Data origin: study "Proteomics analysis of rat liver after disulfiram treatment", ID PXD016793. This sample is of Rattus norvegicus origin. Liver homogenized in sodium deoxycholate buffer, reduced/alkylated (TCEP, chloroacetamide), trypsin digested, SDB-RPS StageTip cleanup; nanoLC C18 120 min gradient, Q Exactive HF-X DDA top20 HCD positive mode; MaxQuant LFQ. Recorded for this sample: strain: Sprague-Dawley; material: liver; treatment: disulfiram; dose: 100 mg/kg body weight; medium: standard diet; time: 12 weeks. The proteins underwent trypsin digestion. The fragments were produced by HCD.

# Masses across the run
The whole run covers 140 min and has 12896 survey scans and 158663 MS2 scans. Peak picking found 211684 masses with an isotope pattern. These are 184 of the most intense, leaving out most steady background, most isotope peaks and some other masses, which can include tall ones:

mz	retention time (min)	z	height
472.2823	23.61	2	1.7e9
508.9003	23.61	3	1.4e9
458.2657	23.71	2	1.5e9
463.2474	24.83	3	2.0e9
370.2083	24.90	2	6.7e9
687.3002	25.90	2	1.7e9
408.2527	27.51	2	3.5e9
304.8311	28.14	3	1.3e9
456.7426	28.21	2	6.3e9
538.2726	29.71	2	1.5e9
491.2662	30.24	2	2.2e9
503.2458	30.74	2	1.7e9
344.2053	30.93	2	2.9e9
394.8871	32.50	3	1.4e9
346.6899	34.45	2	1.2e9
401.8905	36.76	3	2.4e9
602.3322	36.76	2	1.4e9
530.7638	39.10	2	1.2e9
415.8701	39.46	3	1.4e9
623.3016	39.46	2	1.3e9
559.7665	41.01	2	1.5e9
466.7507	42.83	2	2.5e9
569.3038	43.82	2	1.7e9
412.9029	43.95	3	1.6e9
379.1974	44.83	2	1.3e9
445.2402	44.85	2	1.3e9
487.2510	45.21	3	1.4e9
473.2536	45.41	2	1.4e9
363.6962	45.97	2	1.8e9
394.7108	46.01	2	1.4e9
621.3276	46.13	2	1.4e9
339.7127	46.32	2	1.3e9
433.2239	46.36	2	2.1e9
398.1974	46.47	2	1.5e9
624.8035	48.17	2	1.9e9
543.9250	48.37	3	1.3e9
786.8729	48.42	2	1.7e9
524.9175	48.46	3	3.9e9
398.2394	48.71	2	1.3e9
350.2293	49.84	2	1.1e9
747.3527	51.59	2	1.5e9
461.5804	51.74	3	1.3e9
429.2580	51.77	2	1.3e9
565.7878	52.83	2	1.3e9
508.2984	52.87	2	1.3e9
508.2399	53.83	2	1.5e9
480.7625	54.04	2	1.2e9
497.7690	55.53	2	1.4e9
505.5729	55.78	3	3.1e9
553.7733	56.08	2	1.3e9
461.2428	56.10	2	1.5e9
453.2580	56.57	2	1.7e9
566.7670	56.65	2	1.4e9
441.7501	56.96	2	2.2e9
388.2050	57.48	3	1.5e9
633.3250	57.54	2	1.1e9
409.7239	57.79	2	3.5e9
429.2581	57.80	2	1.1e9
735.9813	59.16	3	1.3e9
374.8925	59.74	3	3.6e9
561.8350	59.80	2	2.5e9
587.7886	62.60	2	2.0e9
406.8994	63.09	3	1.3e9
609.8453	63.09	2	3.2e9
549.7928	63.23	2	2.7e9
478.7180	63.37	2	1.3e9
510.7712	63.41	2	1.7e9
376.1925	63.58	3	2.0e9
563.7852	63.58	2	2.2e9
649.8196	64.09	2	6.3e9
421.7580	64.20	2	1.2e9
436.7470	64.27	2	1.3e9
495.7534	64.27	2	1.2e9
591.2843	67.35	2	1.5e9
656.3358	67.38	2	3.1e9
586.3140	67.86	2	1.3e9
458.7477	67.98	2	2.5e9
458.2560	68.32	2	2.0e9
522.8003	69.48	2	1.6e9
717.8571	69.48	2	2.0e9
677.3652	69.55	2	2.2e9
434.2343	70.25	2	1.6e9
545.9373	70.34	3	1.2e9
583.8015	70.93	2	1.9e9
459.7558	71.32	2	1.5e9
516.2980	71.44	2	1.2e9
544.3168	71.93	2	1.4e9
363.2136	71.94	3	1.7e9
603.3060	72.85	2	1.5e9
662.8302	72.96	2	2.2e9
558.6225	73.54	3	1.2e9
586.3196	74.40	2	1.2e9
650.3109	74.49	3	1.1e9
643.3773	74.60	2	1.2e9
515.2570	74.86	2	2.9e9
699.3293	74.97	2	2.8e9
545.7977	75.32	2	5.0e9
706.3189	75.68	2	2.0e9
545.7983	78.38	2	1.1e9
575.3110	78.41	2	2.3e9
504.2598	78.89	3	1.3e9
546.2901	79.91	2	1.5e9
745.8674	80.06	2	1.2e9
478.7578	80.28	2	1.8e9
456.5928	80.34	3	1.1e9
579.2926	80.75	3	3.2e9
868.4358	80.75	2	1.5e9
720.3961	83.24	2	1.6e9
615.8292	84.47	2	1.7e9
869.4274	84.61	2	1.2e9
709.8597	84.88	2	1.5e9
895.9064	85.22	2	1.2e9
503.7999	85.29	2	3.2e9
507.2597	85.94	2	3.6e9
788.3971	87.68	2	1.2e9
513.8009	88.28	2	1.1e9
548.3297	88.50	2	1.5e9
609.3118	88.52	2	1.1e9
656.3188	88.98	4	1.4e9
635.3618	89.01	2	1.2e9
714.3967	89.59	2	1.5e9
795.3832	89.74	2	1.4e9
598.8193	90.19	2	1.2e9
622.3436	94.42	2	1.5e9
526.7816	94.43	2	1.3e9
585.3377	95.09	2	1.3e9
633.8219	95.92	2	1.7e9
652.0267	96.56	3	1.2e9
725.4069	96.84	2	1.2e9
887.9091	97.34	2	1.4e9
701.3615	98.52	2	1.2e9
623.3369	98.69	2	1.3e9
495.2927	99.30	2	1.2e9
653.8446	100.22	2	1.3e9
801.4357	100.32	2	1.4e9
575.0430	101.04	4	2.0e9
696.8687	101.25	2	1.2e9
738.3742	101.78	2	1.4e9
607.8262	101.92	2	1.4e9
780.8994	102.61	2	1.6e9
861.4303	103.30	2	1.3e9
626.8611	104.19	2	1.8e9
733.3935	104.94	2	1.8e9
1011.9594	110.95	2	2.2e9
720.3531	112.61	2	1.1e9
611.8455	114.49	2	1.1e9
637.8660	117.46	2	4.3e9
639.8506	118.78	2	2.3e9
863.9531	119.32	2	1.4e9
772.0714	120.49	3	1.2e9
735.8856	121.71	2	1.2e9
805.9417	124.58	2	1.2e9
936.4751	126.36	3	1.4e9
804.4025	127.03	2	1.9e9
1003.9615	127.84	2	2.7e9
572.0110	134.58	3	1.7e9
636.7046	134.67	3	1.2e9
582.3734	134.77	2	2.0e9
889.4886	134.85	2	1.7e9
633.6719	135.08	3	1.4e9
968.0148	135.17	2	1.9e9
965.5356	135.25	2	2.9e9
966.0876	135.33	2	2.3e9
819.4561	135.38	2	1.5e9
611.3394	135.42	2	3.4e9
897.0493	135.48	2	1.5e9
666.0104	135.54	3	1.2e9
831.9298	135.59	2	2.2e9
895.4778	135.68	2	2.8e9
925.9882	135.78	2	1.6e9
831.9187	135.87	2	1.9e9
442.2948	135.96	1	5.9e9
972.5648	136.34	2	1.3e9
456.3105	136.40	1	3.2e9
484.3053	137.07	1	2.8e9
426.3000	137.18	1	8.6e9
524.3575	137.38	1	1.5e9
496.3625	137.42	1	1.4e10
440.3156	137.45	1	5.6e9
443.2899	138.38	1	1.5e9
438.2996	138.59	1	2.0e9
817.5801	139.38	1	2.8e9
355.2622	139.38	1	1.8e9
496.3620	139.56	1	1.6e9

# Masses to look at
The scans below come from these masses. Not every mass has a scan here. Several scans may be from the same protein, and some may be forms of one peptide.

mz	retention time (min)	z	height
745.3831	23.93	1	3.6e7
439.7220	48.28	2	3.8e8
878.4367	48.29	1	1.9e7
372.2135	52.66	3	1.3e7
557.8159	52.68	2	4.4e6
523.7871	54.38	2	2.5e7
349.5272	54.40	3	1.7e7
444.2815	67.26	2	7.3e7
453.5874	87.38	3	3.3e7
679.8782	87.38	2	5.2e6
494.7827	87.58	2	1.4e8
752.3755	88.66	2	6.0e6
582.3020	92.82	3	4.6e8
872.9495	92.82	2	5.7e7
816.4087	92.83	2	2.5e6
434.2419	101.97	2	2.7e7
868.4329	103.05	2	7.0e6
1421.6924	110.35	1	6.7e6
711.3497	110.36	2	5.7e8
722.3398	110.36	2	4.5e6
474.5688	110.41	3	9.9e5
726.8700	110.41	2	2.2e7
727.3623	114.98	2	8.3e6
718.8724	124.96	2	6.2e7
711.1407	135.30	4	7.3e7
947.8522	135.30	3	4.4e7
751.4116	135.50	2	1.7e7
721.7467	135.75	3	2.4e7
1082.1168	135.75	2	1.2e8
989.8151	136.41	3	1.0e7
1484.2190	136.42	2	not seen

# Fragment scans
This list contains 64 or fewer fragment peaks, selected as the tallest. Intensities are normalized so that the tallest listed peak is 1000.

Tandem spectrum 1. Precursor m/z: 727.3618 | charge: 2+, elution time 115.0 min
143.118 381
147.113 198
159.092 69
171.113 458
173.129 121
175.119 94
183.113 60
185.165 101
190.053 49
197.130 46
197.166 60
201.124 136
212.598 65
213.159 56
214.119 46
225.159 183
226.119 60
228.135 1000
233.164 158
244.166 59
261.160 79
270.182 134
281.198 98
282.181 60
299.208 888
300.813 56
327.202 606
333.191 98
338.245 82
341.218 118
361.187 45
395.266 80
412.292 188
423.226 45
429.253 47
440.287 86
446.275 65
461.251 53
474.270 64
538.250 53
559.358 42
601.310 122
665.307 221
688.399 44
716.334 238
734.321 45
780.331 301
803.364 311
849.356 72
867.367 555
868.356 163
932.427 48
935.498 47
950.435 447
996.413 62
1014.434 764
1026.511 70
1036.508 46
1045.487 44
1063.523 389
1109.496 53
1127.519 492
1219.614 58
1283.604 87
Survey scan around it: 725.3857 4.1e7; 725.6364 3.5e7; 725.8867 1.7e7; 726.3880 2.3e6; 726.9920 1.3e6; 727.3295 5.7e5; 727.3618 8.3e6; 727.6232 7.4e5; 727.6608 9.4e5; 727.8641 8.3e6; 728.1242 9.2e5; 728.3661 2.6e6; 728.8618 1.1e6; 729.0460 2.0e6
Shortlist:
1. GLGVIFSN(deam)GM(ox)QWK (prob. 99%)
Protein: Cytochrome P450 2C11 (Cyp2c11, P08683)
Labelled peaks:
  228.135 b3
  299.208 a4
  1014.434 y8
  327.202 b4
  867.367 y7
  1127.519 y9
  171.113 b2
  950.435 y8-CH4SO
  1063.523 y9-CH4SO
  143.118 a2
  803.364 y7-CH4SO
  780.331 y6
  716.334 y6-CH4SO
  665.307 y5
  147.113 y1
  412.292 a5
  233.164 int(IF-CO)
  270.182 int(LGV)
  601.310 y5-CH4SO
  185.165 int(VI-CO)
  333.191 y2
  1283.604 y11
  440.287 b5
  261.160 int(IF)
  849.356 y7-H2O
  159.092 imm(W)
  1219.614 y11-CH4SO
  213.159 int(VI)
  461.251 y3

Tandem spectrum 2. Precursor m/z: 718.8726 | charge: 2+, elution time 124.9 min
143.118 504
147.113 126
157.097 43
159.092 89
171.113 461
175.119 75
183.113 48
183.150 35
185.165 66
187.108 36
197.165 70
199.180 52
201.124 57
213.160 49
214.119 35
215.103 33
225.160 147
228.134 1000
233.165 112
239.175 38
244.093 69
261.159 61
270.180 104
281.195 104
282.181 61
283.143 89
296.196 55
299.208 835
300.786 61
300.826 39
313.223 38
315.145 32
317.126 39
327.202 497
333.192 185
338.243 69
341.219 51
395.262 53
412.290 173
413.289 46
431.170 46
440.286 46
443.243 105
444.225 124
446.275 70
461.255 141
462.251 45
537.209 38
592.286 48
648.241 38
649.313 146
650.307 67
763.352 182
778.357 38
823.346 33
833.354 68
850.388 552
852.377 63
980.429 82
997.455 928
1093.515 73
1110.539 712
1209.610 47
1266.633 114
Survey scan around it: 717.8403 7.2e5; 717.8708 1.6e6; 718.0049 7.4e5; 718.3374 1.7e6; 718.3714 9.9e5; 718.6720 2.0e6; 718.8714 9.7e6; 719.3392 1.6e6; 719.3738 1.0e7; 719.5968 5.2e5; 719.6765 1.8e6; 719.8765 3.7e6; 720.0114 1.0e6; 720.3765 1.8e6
Against scan 1, this peptide measures about 16.98 Da lighter. The peaks in common include scan 1's b2, b3, b4, b5, y1, y2 and y3. Shifted by that mass: that scan's y6 to 763.352, y7 to 850.388, y8 to 997.455, y9 to 1110.539, y11 to 1266.633.
Shortlist:
1. GLGVIFSNGMQWK (prob. 99%)
Protein: Cytochrome P450 2C11 (Cyp2c11, P08683)
Labelled peaks:
  228.134 b3
  997.455 y8
  299.208 a4
  1110.539 y9
  850.388 y7
  143.118 a2
  327.202 b4
  171.113 b2
  333.192 y2
  763.352 y6
  412.290 a5
  649.313 y5
  461.255 y3
  147.113 y1
  444.225 y3-NH3
  1266.633 y11
  233.165 int(IF-CO)
  443.243 y3-H2O
  270.180 int(LGV)
  159.092 imm(W)
  980.429 y8-NH3
  1093.515 y9-NH3
  833.354 y7-NH3
  185.165 int(VI-CO)
  261.159 int(IF)
  213.160 int(VI)
  592.286 y4
  1209.610 y10
  431.170 int(NGMQ)
  440.286 b5
  157.097 int(GV)
  317.126 int(GMQ)
  315.145 int(QW)

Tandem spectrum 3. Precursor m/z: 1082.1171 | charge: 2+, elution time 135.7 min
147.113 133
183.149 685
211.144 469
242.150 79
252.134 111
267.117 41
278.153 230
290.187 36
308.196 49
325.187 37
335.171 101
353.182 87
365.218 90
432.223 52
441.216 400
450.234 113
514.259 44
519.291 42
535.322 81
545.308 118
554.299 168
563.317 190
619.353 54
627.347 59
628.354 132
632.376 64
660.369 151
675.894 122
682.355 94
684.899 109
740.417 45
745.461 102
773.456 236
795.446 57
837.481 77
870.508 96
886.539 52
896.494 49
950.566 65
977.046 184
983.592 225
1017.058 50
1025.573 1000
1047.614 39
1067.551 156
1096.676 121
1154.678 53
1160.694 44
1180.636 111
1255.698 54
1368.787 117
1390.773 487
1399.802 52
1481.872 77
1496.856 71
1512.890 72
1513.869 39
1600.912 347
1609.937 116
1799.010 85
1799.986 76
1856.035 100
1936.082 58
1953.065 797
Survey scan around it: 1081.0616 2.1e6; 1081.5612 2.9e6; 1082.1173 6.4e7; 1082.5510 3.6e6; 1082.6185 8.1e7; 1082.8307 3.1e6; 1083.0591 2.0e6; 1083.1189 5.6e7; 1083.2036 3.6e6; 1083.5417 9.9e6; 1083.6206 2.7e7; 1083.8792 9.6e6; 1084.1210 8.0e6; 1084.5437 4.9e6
Shortlist:
1. LPPGPTPLPIIGNTLQIYMK (prob. 99%)
Protein: Cytochrome P450 2C11 (Cyp2c11, P08683)
Labelled peaks:
  1025.573 y19^2
  183.149 a2
  1390.773 y12
  211.144 b2
  441.216 y3
  1600.912 y14
  773.456 b8
  278.153 y2
  983.592 b10
  563.317 b6
  977.046 y18^2
  554.299 y4
  1067.551 y9
  660.369 b7
  147.113 y1
  1096.676 b11
  545.308 b6-H2O
  1368.787 b14
  1609.937 b16
  450.234 int(PPGPT)
  1180.636 y10
  252.134 int(PPG)
  745.461 a8
  1856.035 y17
  870.508 b9
  682.355 y5
  365.218 b4
  353.182 int(PGPT)
  1799.010 y16
  535.322 a6
  242.150 int(LQ)
  1481.872 b15
  632.376 a7
  795.446 y6
  1017.058 y19-NH3^2
  896.494 y7
  308.196 b3
  290.187 b3-H2O

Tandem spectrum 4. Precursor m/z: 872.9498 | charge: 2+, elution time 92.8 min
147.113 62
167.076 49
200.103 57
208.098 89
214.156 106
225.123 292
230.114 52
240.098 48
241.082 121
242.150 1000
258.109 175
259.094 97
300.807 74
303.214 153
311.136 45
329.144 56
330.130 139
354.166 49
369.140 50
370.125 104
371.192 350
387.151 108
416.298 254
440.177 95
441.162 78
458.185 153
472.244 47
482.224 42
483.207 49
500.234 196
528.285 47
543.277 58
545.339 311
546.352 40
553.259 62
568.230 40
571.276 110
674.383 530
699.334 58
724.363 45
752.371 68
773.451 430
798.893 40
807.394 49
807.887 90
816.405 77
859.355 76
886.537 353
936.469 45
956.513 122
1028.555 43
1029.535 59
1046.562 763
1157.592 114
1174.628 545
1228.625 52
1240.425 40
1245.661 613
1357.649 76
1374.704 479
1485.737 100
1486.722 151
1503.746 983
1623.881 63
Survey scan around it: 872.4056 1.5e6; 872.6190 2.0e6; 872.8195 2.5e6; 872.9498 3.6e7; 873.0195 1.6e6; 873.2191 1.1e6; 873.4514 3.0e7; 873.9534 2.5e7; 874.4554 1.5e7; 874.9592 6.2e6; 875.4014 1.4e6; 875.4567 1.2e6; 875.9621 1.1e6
Shortlist:
1. IQEEAQC(cam)LVEELRK (prob. 99%)
Protein: Cytochrome P450 2C11 (Cyp2c11, P08683) (or a close relative)
Labelled peaks:
  242.150 b2
  1503.746 y12
  1046.562 y8
  1245.661 y10
  1174.628 y9
  674.383 y5
  1374.704 y11
  773.451 y6
  886.537 y7
  371.192 b3
  545.339 y4
  225.123 b2-NH3
  416.298 y3
  500.234 b4
  258.109 int(QE)
  303.214 y2
  458.185 int(QEEA)
  1486.722 y12-NH3
  330.130 int(EEA)
  241.082 int(EE-H2O)
  1157.592 y9-NH3
  571.276 b5
  387.151 int(QEE)
  214.156 a2
  1485.737 y12-H2O
  259.094 int(EE)
  807.887 y13-NH3^2
  816.405 y13^2
  859.355 b7
  752.371 y12^2
  553.259 b5-H2O
  147.113 y1
  1029.535 y8-NH3
  699.334 b6
  543.277 a5
  200.103 int(AQ)
  329.144 int(EAQ)
  1228.625 y10-NH3
  230.114 int(QE-CO)
  369.140 int(QEE-H2O)
  483.207 b4-NH3
  807.394 y13-H2O^2
  354.166 b3-NH3
  240.098 int(QE-H2O)
  472.244 a4
  311.136 int(EAQ-H2O)
  1028.555 y8-H2O
  482.224 b4-H2O

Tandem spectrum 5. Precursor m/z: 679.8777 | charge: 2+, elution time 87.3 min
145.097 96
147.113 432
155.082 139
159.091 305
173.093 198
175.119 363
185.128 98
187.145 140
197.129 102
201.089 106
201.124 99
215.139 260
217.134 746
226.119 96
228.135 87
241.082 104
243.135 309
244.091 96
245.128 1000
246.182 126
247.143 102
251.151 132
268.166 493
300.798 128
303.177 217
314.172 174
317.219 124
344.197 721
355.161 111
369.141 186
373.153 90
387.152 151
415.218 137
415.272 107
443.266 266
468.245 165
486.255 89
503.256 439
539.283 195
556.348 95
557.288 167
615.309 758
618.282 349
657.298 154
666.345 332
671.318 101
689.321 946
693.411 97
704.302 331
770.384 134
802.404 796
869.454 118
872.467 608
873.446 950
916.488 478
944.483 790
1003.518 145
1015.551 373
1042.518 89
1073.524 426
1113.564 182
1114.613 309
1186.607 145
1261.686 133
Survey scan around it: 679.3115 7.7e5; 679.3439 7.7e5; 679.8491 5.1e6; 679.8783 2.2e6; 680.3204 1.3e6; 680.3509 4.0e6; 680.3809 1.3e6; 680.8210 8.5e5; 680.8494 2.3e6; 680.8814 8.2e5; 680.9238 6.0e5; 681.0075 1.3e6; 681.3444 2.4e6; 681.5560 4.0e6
Shortlist:
1. PFVVLHGYEAVK (prob. 99%)
Protein: Cytochrome P450 2C11 (Cyp2c11, P08683)
Labelled peaks:
  245.128 b2
  217.134 a2
  344.197 b3
  916.488 y8
  147.113 y1
  1015.551 y9
  666.345 y6
  1114.613 y10
  443.266 b4
  1113.564 b10
  557.288 b10^2
  1261.686 y11
  246.182 y2
  317.219 y3
  415.272 a4
  693.411 b6
  556.348 b5
  1042.518 b9

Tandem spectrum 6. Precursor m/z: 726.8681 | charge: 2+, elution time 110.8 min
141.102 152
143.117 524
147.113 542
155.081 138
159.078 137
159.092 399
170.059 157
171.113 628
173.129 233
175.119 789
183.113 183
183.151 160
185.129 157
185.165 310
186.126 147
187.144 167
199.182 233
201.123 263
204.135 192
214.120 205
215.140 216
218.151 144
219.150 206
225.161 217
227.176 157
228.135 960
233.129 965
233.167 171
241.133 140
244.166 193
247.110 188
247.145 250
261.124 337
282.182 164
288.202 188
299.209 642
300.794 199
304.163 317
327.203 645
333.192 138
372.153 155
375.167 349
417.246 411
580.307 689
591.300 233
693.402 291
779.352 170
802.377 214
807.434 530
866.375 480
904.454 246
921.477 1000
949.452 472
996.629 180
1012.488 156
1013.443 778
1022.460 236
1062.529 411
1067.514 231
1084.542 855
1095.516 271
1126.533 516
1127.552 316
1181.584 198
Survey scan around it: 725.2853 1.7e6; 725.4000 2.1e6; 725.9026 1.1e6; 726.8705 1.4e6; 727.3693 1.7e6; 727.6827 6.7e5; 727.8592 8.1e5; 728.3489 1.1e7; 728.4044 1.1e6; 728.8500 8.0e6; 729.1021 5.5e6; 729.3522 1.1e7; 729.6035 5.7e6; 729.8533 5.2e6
Against scan 1, the neutral mass is about 0.99 Da lighter. Recurring here: scan 1's b2, b3, b4, y1 and y2. Shifted by that mass: scan 1's y6 to 779.352, y7 to 866.375, y8 to 1013.443, y9 to 1126.533.
Shortlist:
1. GLGVIFSNGM(ox)QWK (prob. 99%)
Protein: Cytochrome P450 2C11 (Cyp2c11, P08683)
Labelled peaks:
  228.135 b3
  1013.443 y8
  327.203 b4
  299.209 a4
  171.113 b2
  147.113 y1
  143.117 a2
  1126.533 y9
  866.375 y7
  949.452 y8-CH4SO
  417.246 int(GVIF)
  1062.529 y9-CH4SO
  159.092 imm(W)
  779.352 y6
  333.192 y2

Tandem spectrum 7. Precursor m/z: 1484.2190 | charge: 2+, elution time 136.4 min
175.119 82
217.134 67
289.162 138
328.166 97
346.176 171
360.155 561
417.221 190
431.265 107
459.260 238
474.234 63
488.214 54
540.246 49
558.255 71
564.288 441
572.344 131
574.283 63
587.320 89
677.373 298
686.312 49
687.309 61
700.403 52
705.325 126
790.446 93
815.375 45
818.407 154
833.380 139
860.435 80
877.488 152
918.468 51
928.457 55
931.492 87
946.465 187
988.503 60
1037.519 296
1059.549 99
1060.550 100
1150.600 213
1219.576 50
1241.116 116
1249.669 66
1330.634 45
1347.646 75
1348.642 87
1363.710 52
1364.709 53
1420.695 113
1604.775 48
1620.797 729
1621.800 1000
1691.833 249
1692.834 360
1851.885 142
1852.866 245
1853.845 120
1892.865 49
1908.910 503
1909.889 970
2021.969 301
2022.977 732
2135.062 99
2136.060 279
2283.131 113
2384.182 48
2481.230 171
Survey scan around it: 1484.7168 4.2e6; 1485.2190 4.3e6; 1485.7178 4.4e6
Shortlist:
1. GAPFDPTFILGC(cam)APC(cam)NVIC(cam)SIIFQNR (prob. 99%)
Protein: Cytochrome P450 2C11 (Cyp2c11, P08683)
Labelled peaks:
  1621.800 y13 13C
  1620.797 y13
  360.155 int(PFD)
  564.288 y4
  1692.834 y14 13C
  2021.969 y17
  677.373 y5
  1037.519 y8
  1691.833 y14
  459.260 int(PTFI)
  1150.600 y9
  417.221 y3
  946.465 b9
  346.176 int(PTF)
  877.488 y7
  833.380 b8
  289.162 y2
  572.344 int(PTFIL)
  705.325 int(PFDPTF)
  431.265 int(FILG)
  1060.550 b10 13C
  1059.549 b10
  2135.062 y18
  328.166 int(PTF-H2O)
  1348.642 b13 13C
  175.119 y1
  1347.646 b13
  558.255 int(PFDPT)
  1249.669 y10
  474.234 int(IC(cam)SI)
  928.457 b9-H2O
  488.214 b5
  1364.709 y11 13C
  1363.710 y11
  918.468 a9
  686.312 b7
  815.375 b8-H2O

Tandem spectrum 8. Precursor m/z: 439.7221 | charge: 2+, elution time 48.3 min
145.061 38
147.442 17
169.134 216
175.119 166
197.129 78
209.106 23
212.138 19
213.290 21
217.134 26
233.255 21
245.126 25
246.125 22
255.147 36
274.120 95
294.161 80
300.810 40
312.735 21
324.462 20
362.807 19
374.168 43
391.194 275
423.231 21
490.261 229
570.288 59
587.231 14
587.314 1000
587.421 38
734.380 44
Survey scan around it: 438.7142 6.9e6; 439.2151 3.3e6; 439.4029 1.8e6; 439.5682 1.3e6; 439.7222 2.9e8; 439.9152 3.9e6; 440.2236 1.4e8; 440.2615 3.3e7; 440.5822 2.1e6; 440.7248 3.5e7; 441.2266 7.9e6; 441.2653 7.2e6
Shortlist:
1. GSFPVSER (prob. 99%)
Protein: Cytochrome P450 2C11 (Cyp2c11, P08683)
Labelled peaks:
  587.314 y5
  391.194 y3
  490.261 y4
  169.134 int(PV-CO)
  175.119 y1
  274.120 b3-H2O
  294.161 y5^2
  197.129 int(PV)
  570.288 y5-NH3
  734.380 y6
  374.168 y3-NH3
  145.061 b2
  217.134 int(FP-CO)
  245.126 int(FP)

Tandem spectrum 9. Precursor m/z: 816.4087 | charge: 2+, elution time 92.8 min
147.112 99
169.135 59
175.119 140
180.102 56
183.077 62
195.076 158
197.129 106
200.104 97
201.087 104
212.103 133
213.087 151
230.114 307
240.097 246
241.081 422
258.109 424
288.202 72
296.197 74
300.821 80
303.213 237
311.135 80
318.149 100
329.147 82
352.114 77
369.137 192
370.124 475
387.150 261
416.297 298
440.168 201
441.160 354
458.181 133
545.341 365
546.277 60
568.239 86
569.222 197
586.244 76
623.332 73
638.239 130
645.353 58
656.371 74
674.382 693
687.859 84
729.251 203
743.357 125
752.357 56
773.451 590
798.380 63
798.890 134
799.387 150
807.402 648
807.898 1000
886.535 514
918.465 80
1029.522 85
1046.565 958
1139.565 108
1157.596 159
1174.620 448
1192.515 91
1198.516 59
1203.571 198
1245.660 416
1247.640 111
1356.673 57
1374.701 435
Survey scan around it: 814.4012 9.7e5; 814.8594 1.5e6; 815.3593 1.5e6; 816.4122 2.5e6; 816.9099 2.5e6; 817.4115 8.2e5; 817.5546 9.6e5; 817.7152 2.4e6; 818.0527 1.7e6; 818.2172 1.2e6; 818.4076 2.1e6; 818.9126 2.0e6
Relative to scan 4, the neutral mass is about 113.08 Da lighter. The peaks in common include that scan's y4, y5, y6, y7, y8, y9, y10 and y11. Shifted by that mass: scan 4's b3 to 258.109 (b2 here), b4 to 387.150 (b3 here), b6 to 586.244 (b5 here).
Shortlist:
1. QEEAQC(cam)LVEELRK (prob. 99%)
Protein: Cytochrome P450 2C11 (Cyp2c11, P08683) (or a close relative)
Labelled peaks:
  807.898 p-NH3^2
  1046.565 y8
  674.382 y5
  807.402 p-H2O^2
  773.451 y6
  886.535 y7
  370.124 b3-NH3
  1174.620 y9
  1374.701 y11
  258.109 b2
  241.081 b2-NH3
  1245.660 y10
  545.341 y4
  441.160 b4-NH3
  230.114 a2
  416.297 y3
  387.150 b3
  240.097 b2-H2O
  303.213 y2
  729.251 b6-NH3
  569.222 b5-NH3
  369.137 b3-H2O
  1157.596 y9-NH3
  743.357 b12^2
  201.087 int(EA)
  147.112 y1
  200.104 int(AQ)
  568.239 b5-H2O
  687.859 y11^2
  329.147 int(EAQ)
  311.135 int(EAQ-H2O)
  586.244 b5
  656.371 y5-H2O
  623.332 y10^2
  183.077 int(EA-H2O)

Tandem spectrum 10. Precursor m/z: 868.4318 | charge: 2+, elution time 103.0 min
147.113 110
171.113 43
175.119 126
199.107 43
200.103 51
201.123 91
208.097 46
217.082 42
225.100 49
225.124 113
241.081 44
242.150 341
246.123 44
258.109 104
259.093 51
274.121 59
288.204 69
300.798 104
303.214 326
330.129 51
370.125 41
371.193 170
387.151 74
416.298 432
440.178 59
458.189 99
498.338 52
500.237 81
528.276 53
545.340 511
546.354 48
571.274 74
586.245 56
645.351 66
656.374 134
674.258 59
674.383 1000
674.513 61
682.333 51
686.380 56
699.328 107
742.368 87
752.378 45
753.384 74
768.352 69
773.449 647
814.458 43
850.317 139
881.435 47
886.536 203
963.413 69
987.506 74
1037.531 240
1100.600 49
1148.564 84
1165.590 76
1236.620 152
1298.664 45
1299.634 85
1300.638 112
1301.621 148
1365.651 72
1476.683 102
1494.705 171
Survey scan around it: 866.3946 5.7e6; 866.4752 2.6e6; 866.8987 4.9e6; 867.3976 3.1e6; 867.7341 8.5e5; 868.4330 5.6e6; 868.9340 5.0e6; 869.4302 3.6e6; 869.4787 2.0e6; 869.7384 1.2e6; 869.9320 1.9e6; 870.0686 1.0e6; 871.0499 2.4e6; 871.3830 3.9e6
Against scan 4, this peptide measures about 9.04 Da lighter. Recurring here: that scan's b6, y1, y2, y3, y4, y5, y6 and y7. Shifted by that mass: that scan's b7 to 850.317, y8 to 1037.531, y9 to 1165.590, y10 to 1236.620, y11 to 1365.651.
Shortlist:
1. IQEEAQC(triox)LVEELRK (prob. 90%)
Protein: Cytochrome P450 2C11 (Cyp2c11, P08683) (or a close relative)
Labelled peaks:
  674.383 y5
  773.449 y6
  545.340 y4
  416.298 y3
  242.150 b2
  303.214 y2
  1037.531 y8
  886.536 y7
  1494.705 y12
  371.193 b3
  1236.620 y10
  850.317 b7
  656.374 y5-H2O
  225.124 b2-NH3
  147.113 y1
  699.328 b6
  258.109 int(QE)
  1476.683 y12-H2O
  458.189 int(QEEA)
  1148.564 y9-NH3
  500.237 b4
  1165.590 y9
  387.151 int(QEE)
  571.274 b5
  1365.651 y11
  963.413 b8
  528.276 int(EELR)
  259.093 int(EE)
  330.129 int(EEA)
  200.103 int(AQ)
  241.081 int(EE-H2O)

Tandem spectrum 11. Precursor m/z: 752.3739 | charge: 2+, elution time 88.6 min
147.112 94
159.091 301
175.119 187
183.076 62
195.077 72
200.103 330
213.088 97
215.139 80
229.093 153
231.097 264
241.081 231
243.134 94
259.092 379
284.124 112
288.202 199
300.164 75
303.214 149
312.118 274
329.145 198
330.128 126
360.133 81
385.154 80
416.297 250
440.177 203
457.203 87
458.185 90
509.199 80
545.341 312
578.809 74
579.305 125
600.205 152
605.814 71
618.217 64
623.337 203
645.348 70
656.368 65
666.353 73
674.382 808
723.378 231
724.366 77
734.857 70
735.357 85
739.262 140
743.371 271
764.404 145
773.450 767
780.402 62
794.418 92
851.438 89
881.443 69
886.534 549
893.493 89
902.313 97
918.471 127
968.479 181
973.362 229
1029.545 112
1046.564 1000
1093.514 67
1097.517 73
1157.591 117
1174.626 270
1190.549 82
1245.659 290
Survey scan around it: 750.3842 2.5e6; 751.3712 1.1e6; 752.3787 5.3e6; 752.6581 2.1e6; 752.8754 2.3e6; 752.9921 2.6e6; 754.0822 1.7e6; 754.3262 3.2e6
Compared with scan 9, this peptide measures about 128.07 Da lighter. Shared peaks include that scan's y4, y5, y6, y7, y8, y9, y10 and y10^2. Shifted by that mass: that scan's b5 to 458.185 (b4 here).
Shortlist:
1. EEAQC(cam)LVEELRK (prob. 99%)
Protein: Cytochrome P450 2C11 (Cyp2c11, P08683) (or a close relative)
Labelled peaks:
  1046.564 y8
  674.382 y5
  773.450 y6
  886.534 y7
  259.092 b2
  200.103 int(AQ)
  545.341 y4
  1245.659 y10
  312.118 b3-H2O
  743.371 p-H2O^2
  1174.626 y9
  231.097 a2
  416.297 y3
  241.081 b2-H2O
  440.177 b4-H2O
  623.337 y10^2
  329.145 int(EAQ)
  600.205 b5-H2O
  303.214 y2
  330.128 b3
  579.305 y9-NH3^2
  1157.591 y9-NH3
  1029.545 y8-NH3
  243.134 int(EL)
  147.112 y1
  458.185 b4
  360.133 int(AQC(cam))
  215.139 int(EL-CO)
  578.809 y9-H2O^2
  656.368 y5-H2O
  618.217 b5

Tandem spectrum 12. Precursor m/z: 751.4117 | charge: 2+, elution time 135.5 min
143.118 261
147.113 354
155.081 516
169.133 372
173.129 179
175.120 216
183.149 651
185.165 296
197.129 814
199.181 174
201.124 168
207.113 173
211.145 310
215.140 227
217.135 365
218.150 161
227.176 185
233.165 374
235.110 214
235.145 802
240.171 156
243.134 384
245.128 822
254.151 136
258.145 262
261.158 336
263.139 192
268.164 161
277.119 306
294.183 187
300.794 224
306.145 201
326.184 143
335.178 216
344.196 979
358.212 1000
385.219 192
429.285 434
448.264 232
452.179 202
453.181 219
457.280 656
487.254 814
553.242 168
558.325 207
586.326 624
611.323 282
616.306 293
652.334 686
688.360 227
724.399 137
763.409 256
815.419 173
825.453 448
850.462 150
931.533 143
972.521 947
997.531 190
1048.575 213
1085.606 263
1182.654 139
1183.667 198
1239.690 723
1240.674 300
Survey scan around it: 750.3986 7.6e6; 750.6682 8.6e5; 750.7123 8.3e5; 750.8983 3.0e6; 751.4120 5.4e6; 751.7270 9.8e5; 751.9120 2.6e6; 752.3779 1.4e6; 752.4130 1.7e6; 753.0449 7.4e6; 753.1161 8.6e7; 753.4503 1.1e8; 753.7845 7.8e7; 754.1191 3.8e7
Shortlist:
1. VYGPIFTLYLGMK (prob. 99%)
Protein: Cytochrome P450 2C11 (Cyp2c11, P08683)
Labelled peaks:
  358.212 int(PIF)
  972.521 y8
  245.128 b2-H2O
  235.145 a2
  1239.690 y11
  825.453 y7
  147.113 y1
  611.323 y5
  1085.606 y9
  448.264 y4
  335.178 y3
  1183.667 y10 13C
  263.139 b2
  268.164 int(GPI)
  1182.654 y10

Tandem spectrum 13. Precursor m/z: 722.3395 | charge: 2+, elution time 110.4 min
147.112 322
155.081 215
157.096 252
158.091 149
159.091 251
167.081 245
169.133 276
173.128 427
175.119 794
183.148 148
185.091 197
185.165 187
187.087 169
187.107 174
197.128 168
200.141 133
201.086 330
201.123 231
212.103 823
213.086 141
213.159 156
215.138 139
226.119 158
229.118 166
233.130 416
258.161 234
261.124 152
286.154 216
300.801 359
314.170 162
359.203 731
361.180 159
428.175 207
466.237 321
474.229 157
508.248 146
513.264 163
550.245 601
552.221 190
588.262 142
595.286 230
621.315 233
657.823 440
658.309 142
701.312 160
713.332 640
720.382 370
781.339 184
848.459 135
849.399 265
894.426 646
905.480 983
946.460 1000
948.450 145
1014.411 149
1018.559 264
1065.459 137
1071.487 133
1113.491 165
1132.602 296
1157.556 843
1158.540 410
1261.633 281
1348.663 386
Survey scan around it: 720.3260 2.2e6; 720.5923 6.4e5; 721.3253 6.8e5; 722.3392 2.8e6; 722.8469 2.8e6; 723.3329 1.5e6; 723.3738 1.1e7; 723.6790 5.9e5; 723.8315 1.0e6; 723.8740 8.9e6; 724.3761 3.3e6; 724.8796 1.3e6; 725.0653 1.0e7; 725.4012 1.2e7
Shortlist:
1. EALVDLGEEFSGR with a sodium ion in place of a proton (+21.982 Da) (unlocalised) (prob. 90%)
Protein: Cytochrome P450 2C11 (Cyp2c11, P08683)
Labelled peaks:
  175.119 y1
  894.426 y8
  713.332 p-H2O^2
  550.245 b5
  657.823 y12^2
  201.086 b2
  466.237 y4
  849.399 b8
  595.286 y5
  781.339 y7
  1113.491 y10-NH3
  314.170 b3
  158.091 y1-NH3
  1014.411 y9-NH3

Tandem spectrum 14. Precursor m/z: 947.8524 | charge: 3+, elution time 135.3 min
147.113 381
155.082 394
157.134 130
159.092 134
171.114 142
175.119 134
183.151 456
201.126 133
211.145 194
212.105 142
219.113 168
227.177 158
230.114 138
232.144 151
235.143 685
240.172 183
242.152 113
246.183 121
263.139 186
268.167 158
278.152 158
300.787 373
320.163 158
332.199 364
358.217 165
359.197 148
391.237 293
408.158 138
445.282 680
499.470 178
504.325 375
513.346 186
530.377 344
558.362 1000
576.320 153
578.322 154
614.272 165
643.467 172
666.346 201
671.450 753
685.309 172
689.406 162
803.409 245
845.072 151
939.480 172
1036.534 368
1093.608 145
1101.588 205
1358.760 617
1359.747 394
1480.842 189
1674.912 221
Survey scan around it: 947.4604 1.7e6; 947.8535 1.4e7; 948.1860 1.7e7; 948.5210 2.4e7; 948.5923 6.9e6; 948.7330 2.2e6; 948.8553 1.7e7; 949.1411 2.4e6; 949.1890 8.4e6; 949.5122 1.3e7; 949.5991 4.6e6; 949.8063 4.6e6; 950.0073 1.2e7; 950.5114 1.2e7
Against scan 12, this peptide measures about 1339.73 Da heavier. The peaks in common include scan 12's b2 and y1. Moved by the same mass: that scan's y3 to 1674.912 (y15 here).
Shortlist:
1. VYGPIFTLYLGMKPFVVLHGYEAVK (prob. 90%)
Protein: Cytochrome P450 2C11 (Cyp2c11, P08683)
Labelled peaks:
  235.143 a2
  1358.760 y12
  147.113 y1
  803.409 y7
  1674.912 y15
  666.346 y6
  263.139 b2
  358.217 int(PIF)
  320.163 b3
  268.167 int(GPI)
  246.183 y2

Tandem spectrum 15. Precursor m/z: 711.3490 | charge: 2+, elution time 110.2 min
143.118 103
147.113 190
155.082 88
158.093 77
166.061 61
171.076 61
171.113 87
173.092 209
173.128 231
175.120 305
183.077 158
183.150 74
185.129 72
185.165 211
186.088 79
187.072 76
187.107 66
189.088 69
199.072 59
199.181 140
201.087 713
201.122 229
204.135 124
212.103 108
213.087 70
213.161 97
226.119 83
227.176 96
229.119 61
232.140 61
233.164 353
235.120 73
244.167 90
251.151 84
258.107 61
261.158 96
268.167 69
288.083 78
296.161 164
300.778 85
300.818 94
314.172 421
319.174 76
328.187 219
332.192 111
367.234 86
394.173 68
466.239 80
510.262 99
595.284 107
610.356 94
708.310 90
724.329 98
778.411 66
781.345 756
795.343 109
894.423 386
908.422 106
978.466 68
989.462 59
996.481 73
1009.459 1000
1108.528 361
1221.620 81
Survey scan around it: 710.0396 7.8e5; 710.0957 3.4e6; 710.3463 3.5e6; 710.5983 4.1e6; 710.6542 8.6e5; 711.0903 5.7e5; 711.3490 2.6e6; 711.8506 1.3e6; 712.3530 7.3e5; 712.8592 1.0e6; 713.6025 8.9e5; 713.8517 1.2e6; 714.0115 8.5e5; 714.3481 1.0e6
Compared with scan 13, the neutral mass is about 21.98 Da lighter. Recurring here: scan 13's b2, b3, y1, y4, y5, y7 and y8.
Shortlist:
1. EALVDLGEEFSGR (prob. 99%)
Protein: Cytochrome P450 2C11 (Cyp2c11, P08683)
Labelled peaks:
  1009.459 y9
  781.345 y7
  201.087 b2
  314.172 b3
  894.423 y8
  1108.528 y10
  175.120 y1
  201.122 int(DL-CO)
  328.187 int(LVD)
  185.165 int(LV-CO)
  173.092 a2
  296.161 b3-H2O
  183.077 b2-H2O
  595.284 y5
  143.118 int(LG-CO)
  510.262 b5-H2O
  724.329 y6
  213.161 int(LV)
  171.113 int(LG)
  1221.620 y11
  466.239 y4
  158.093 y1-NH3
  187.072 int(GE)
  319.174 y3
  185.129 int(AL)
  232.140 y2
  229.119 int(DL)

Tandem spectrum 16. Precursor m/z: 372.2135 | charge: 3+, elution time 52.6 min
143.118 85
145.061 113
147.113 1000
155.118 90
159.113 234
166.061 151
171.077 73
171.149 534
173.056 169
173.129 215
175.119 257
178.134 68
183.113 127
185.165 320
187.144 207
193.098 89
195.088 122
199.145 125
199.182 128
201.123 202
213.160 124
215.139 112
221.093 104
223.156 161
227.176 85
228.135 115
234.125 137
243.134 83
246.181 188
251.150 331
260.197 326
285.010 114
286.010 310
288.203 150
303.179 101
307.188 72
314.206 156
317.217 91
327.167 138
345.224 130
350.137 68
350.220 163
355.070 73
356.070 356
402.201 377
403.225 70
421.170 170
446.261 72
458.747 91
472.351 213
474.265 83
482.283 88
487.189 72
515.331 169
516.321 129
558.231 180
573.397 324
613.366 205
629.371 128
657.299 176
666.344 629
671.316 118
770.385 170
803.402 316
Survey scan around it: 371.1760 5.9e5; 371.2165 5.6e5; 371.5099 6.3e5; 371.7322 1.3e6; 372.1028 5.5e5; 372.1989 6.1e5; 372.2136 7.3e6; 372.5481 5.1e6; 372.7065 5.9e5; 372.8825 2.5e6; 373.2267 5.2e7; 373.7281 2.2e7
Against scan 5, the neutral mass is about 244.12 Da lighter. Recurring here: scan 5's y1, y2, y3 and y6. Moved by the same mass: scan 5's b4 to 199.145 (b2 here).
Shortlist:
1. VVLHGYEAVK (prob. 99%)
Protein: Cytochrome P450 2C11 (Cyp2c11, P08683) (or a close relative)
Labelled peaks:
  147.113 y1
  666.344 y6
  171.149 a2
  803.402 y7
  159.113 y3^2
  246.181 y2
  421.170 int(GYEA)
  350.220 int(VLH)
  199.145 b2
  458.747 y8^2
  317.217 y3
  487.189 int(HGYE)
  446.261 y4
  350.137 int(GYE)

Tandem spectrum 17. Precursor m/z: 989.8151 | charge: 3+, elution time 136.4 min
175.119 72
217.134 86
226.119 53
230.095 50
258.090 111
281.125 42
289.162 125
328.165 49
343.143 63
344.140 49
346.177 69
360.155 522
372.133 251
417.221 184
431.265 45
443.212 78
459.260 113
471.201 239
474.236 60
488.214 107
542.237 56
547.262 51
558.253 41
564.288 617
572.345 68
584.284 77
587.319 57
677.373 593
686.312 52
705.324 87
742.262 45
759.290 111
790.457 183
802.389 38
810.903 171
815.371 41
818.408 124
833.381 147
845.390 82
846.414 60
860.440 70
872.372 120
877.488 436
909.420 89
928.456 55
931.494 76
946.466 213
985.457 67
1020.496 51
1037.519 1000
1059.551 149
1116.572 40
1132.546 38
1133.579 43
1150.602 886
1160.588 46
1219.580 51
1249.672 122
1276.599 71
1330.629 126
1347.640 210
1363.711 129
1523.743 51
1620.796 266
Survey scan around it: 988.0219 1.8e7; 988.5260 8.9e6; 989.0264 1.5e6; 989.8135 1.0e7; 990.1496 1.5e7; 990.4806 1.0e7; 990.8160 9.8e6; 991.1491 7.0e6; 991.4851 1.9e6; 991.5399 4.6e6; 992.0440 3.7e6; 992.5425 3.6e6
Same neutral mass as scan 7, at another charge and at about the same time. The peaks in common include scan 7's y4, y5, y7, y8, y9, y10, y11 and y13.
Shortlist:
1. GAPFDPTFILGC(cam)APC(cam)NVIC(cam)SIIFQNR (prob. 99%)
Protein: Cytochrome P450 2C11 (Cyp2c11, P08683)
Labelled peaks:
  1037.519 y8
  1150.602 y9
  564.288 y4
  677.373 y5
  360.155 int(PFD)
  877.488 y7
  1620.796 y13
  372.133 int(PC(cam)N)
  471.201 int(PC(cam)NV)
  946.466 b9
  1347.640 b13
  417.221 y3
  790.457 y6
  810.903 y13^2
  1059.551 b10
  833.381 b8
  1363.711 y11
  289.162 y2
  1249.672 y10
  459.260 int(PTFI)
  258.090 int(PC(cam))
  488.214 b5
  705.324 int(PFDPTF)
  584.284 int(PC(cam)NVI)
  175.119 y1
  1276.599 b12
  346.177 int(PTF)
  572.345 int(PTFIL)
  846.414 y14^2
  474.236 int(IC(cam)SI)
  928.456 b9-H2O
  226.119 b3
  686.312 b7
  1020.496 y8-NH3
  1523.743 y12
  547.262 y4-NH3
  230.095 int(PC(cam)-CO)
  328.165 int(PTF-H2O)
  431.265 int(FILG)
  1133.579 y9-NH3
  815.371 b8-H2O
  558.253 int(PFDPT)
  1116.572 b11
  802.389 y13-NH3^2

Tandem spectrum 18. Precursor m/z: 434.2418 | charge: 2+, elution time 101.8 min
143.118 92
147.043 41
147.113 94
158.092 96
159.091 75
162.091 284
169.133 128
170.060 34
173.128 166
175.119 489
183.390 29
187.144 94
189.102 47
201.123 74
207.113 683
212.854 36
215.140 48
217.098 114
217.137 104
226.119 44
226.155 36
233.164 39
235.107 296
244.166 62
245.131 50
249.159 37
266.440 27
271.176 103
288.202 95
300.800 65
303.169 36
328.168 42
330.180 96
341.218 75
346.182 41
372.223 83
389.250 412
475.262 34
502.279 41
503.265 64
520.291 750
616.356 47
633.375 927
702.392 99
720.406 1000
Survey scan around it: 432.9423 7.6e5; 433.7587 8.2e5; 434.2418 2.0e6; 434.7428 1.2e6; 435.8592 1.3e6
Shortlist:
1. FSIMTLR (prob. 50%)
2. FSLMTLR (prob. 50%)
Protein: Cytochrome P450 2C11 (Cyp2c11, P08683) (or a close relative)
Labelled peaks (best match):
  720.406 y6
  633.375 y5
  520.291 y4
  207.113 a2
  175.119 y1
  389.250 y3
  235.107 b2
  173.128 int(SI-CO)
  217.098 b2-H2O
  217.137 int(IM-CO)
  271.176 y2-NH3
  702.392 y6-H2O
  158.092 y1-NH3
  330.180 b3-H2O
  288.202 y2
  187.144 int(TL-CO)
  372.223 y3-NH3
  201.123 int(SI)
  503.265 y4-NH3
  245.131 int(IM)
  215.140 int(TL)
  502.279 y4-H2O

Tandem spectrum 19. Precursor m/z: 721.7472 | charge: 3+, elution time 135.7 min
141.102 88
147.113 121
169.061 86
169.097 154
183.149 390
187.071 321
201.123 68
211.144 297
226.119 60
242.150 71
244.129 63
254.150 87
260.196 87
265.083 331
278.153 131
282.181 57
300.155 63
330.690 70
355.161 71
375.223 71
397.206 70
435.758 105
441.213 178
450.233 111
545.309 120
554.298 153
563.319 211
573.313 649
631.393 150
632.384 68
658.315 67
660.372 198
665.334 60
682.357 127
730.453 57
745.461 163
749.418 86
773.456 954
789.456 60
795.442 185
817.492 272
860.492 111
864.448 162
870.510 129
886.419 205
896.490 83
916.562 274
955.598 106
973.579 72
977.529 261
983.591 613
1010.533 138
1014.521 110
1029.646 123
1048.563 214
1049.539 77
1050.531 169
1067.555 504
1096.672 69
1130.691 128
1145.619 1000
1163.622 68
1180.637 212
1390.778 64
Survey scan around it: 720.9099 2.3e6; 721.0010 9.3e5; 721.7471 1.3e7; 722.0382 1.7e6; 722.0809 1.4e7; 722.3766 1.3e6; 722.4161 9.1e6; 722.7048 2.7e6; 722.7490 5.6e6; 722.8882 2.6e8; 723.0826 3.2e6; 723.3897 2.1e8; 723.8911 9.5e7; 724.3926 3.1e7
Same neutral mass as scan 3, at another charge and at about the same time. Recurring here: scan 3's y3, y4, y5, y6, y7, y9, y10 and y12.
Shortlist:
1. LPPGPTPLPIIGNTLQIYMK (prob. 98%)
Protein: Cytochrome P450 2C11 (Cyp2c11, P08683)
Labelled peaks:
  773.456 b8
  983.591 b10
  1067.555 y9
  183.149 a2
  211.144 b2
  1180.637 y10
  563.319 b6
  660.372 b7
  795.442 y6
  441.213 y3
  1050.531 y9-NH3
  745.461 a8
  554.298 y4
  1010.533 y8
  278.153 y2
  870.510 b9
  682.357 y5
  147.113 y1
  545.309 b6-H2O
  450.233 int(PPGPT)
  955.598 a10
  896.490 y7
  1049.539 y9-H2O
  242.150 int(LQ)
  1096.672 b11
  1163.622 y10-NH3
  1390.778 y12
  665.334 y5-NH3
Apparently also in the isolation window: ISITLVSVPFLVR (2+, m/z 722.45): b2 201.123, y5 631.393, y7 817.492, y8 916.562, y9 1029.646, y10 1130.691

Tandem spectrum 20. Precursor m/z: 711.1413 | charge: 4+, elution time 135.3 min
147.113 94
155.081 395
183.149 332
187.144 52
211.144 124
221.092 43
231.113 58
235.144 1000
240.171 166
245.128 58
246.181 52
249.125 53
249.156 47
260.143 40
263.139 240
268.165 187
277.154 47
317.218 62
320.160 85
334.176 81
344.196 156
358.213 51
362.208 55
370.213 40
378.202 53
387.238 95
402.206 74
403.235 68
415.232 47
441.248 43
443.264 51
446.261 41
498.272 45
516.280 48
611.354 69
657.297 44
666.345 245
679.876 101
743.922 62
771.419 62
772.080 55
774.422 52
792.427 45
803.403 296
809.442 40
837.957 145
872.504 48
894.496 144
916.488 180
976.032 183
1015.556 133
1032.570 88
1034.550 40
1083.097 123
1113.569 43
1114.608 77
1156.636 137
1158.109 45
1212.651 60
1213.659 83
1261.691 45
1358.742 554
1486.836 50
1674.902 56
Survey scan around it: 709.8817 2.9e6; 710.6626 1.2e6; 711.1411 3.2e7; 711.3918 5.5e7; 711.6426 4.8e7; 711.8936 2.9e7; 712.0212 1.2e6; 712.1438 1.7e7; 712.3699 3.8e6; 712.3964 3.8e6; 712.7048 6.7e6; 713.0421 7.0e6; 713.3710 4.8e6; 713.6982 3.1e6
Same neutral mass as scan 14, in a different charge state and at about the same time. Recurring here: that scan's b2, b3, y1, y2, y6, y7, y12 and y15.
Shortlist:
1. VYGPIFTLYLGMKPFVVLHGYEAVK (prob. 99%)
Protein: Cytochrome P450 2C11 (Cyp2c11, P08683)
Labelled peaks:
  235.144 a2
  1358.742 y12
  155.081 int(GP)
  183.149 int(PI-CO)
  803.403 y7
  666.345 y6
  263.139 b2
  268.165 int(GPI)
  976.032 y17^2
  916.488 y8
  344.196 int(PFV)
  837.957 y15^2
  894.496 y16^2
  1156.636 y20^2
  1015.556 y9
  211.144 int(PI)
  1083.097 y19^2
  679.876 y12^2
  147.113 y1
  1032.570 y18^2
  320.160 b3
  334.176 int(YLG)
  402.206 y7^2
  317.218 y3
  771.419 y20^3
  743.922 y13^2
  231.113 int(FT-H2O)
  245.128 b2-H2O
  1674.902 y15
  362.208 int(IFT)
  249.125 int(FT)
  378.202 int(TLY)
  246.181 y2
  443.264 int(PFVV)
  358.213 int(PIF)
  1486.836 y13
  277.154 int(LY)
  415.232 int(GPIF)
  1261.691 y11
  221.092 int(YG)
  446.261 y4
  809.442 y14^2
  260.143 int(MK)

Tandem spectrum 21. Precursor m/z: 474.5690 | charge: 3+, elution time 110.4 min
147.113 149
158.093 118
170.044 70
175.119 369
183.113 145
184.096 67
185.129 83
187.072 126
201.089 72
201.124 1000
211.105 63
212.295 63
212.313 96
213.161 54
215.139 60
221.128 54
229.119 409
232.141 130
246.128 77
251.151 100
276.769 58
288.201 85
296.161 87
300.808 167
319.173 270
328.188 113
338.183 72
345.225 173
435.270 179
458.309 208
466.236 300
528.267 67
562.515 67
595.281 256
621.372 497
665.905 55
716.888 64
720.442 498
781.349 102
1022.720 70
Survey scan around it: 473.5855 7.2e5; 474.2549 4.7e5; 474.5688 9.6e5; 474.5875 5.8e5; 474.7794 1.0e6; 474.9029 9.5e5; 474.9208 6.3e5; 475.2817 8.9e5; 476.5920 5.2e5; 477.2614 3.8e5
Same neutral mass as scan 15, at another charge and at about the same time. The peaks in common include scan 15's b2, y1, y2, y3, y5 and y7.
Shortlist:
1. EALVDLGEEFSGR (prob. 99%)
Protein: Cytochrome P450 2C11 (Cyp2c11, P08683)
Labelled peaks:
  175.119 y1
  319.173 y3
  595.281 y5
  232.141 y2
  158.093 y1-NH3
  328.188 int(LVD)
  781.349 y7
  296.161 b3-H2O
  201.089 b2
  528.267 b5

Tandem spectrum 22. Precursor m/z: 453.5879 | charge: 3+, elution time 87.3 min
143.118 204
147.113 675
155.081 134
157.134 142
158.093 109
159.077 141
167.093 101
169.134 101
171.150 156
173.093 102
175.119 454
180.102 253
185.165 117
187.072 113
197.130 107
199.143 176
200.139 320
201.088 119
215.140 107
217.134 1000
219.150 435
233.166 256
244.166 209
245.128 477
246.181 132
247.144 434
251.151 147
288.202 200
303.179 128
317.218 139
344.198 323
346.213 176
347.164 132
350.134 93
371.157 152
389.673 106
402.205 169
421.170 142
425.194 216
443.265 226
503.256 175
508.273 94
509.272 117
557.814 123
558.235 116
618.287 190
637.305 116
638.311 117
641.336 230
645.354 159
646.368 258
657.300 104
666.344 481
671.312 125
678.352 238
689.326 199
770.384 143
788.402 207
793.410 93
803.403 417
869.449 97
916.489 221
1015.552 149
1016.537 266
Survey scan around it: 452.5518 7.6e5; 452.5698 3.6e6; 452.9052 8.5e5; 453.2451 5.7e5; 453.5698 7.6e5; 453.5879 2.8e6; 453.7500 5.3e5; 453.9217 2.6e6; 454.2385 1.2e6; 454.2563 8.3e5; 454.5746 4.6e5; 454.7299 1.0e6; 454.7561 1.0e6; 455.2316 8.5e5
Same neutral mass as scan 5, at another charge and at about the same time. The peaks in common include scan 5's b3, b4, y1, y2, y3, y6, y8 and y9.
Shortlist:
1. PFVVLHGYEAVK (prob. 99%)
Protein: Cytochrome P450 2C11 (Cyp2c11, P08683)
Labelled peaks:
  217.134 a2
  147.113 y1
  666.344 y6
  245.128 b2
  803.403 y7
  344.198 b3
  443.265 b4
  916.489 y8
  346.213 int(FVV)
  402.205 y7^2
  1015.552 y9
  421.170 int(GYEA)
  317.218 y3
  246.181 y2
  557.814 y10^2
  350.134 int(GYE)

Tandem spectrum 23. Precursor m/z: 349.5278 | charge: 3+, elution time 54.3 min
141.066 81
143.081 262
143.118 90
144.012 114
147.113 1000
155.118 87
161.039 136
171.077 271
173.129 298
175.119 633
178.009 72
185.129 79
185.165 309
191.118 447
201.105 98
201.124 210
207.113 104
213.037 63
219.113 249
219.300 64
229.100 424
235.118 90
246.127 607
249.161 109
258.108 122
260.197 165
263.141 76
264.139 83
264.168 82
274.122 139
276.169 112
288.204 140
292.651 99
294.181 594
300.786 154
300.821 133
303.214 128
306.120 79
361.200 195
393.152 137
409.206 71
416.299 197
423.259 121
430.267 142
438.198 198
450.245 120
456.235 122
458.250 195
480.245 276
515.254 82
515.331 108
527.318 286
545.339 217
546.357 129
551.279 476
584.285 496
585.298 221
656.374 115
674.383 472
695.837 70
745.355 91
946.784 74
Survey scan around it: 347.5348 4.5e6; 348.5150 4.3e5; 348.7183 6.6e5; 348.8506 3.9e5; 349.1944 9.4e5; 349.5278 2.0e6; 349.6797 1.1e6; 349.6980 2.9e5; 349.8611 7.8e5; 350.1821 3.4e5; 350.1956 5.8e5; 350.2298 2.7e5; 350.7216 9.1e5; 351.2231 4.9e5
Relative to scan 11, this peptide measures about 457.17 Da lighter. Recurring here: that scan's y1, y2, y3, y4 and y5.
Shortlist:
1. C(cam)LVEELRK (prob. 99%)
Protein: Cytochrome P450 2C11 (Cyp2c11, P08683) (or a close relative)
Labelled peaks:
  147.113 y1
  246.127 a2
  674.383 y5
  545.339 y4
  416.299 y3
  274.122 b2
  303.214 y2
  656.374 y5-H2O
  264.168 y4-H2O^2

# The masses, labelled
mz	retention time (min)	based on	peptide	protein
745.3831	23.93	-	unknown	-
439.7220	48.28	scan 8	GSFPVSER	Cyp2c11
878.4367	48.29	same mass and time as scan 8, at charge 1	GSFPVSER	Cyp2c11
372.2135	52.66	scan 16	VVLHGYEAVK	Cyp2c11 (or a close relative)
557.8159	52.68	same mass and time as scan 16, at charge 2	VVLHGYEAVK	Cyp2c11 (or a close relative)
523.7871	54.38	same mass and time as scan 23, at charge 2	C(cam)LVEELRK	Cyp2c11 (or a close relative)
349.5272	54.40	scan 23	C(cam)LVEELRK	Cyp2c11 (or a close relative)
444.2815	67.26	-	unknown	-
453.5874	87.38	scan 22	PFVVLHGYEAVK	Cyp2c11
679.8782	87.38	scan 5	PFVVLHGYEAVK	Cyp2c11
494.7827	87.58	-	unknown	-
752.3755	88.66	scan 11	EEAQC(cam)LVEELRK	Cyp2c11 (or a close relative)
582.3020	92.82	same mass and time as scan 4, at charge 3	IQEEAQC(cam)LVEELRK	Cyp2c11 (or a close relative)
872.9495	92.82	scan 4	IQEEAQC(cam)LVEELRK	Cyp2c11 (or a close relative)
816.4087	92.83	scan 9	QEEAQC(cam)LVEELRK	Cyp2c11 (or a close relative)
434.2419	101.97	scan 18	FSIMTLR (I or L uncertain)	Cyp2c11 (or a close relative)
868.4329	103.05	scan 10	IQEEAQC(triox)LVEELRK	Cyp2c11 (or a close relative)
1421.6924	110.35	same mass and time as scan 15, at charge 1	EALVDLGEEFSGR	Cyp2c11
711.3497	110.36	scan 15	EALVDLGEEFSGR	Cyp2c11
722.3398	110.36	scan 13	EALVDLGEEFSGR + a sodium ion in place of a proton (+21.982 Da) (site open)	Cyp2c11
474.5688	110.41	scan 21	EALVDLGEEFSGR	Cyp2c11
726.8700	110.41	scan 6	GLGVIFSNGM(ox)QWK	Cyp2c11
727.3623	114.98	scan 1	GLGVIFSN(deam)GM(ox)QWK	Cyp2c11
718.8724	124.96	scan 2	GLGVIFSNGMQWK	Cyp2c11
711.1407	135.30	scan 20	VYGPIFTLYLGMKPFVVLHGYEAVK	Cyp2c11
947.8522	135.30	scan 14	VYGPIFTLYLGMKPFVVLHGYEAVK	Cyp2c11
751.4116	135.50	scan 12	VYGPIFTLYLGMK	Cyp2c11
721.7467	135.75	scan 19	LPPGPTPLPIIGNTLQIYMK	Cyp2c11
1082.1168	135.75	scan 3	LPPGPTPLPIIGNTLQIYMK	Cyp2c11
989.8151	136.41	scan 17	GAPFDPTFILGC(cam)APC(cam)NVIC(cam)SIIFQNR	Cyp2c11
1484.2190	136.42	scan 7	GAPFDPTFILGC(cam)APC(cam)NVIC(cam)SIIFQNR	Cyp2c11

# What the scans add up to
- Scans 1, 2, 3, 4, 5, 6, 7, 8, 9, 10, 11, 12, 13, 14, 15, 16, 17, 18, 19, 20, 21, 22 and 23: 14 peptides of Cytochrome P450 2C11 (Cyp2c11, P08683). These scans cover residues 29-48, 60-105, 109-121, 126-132, 145-158 and 161-186 of its 500 residues. 6 of the peptides could also come from a close relative.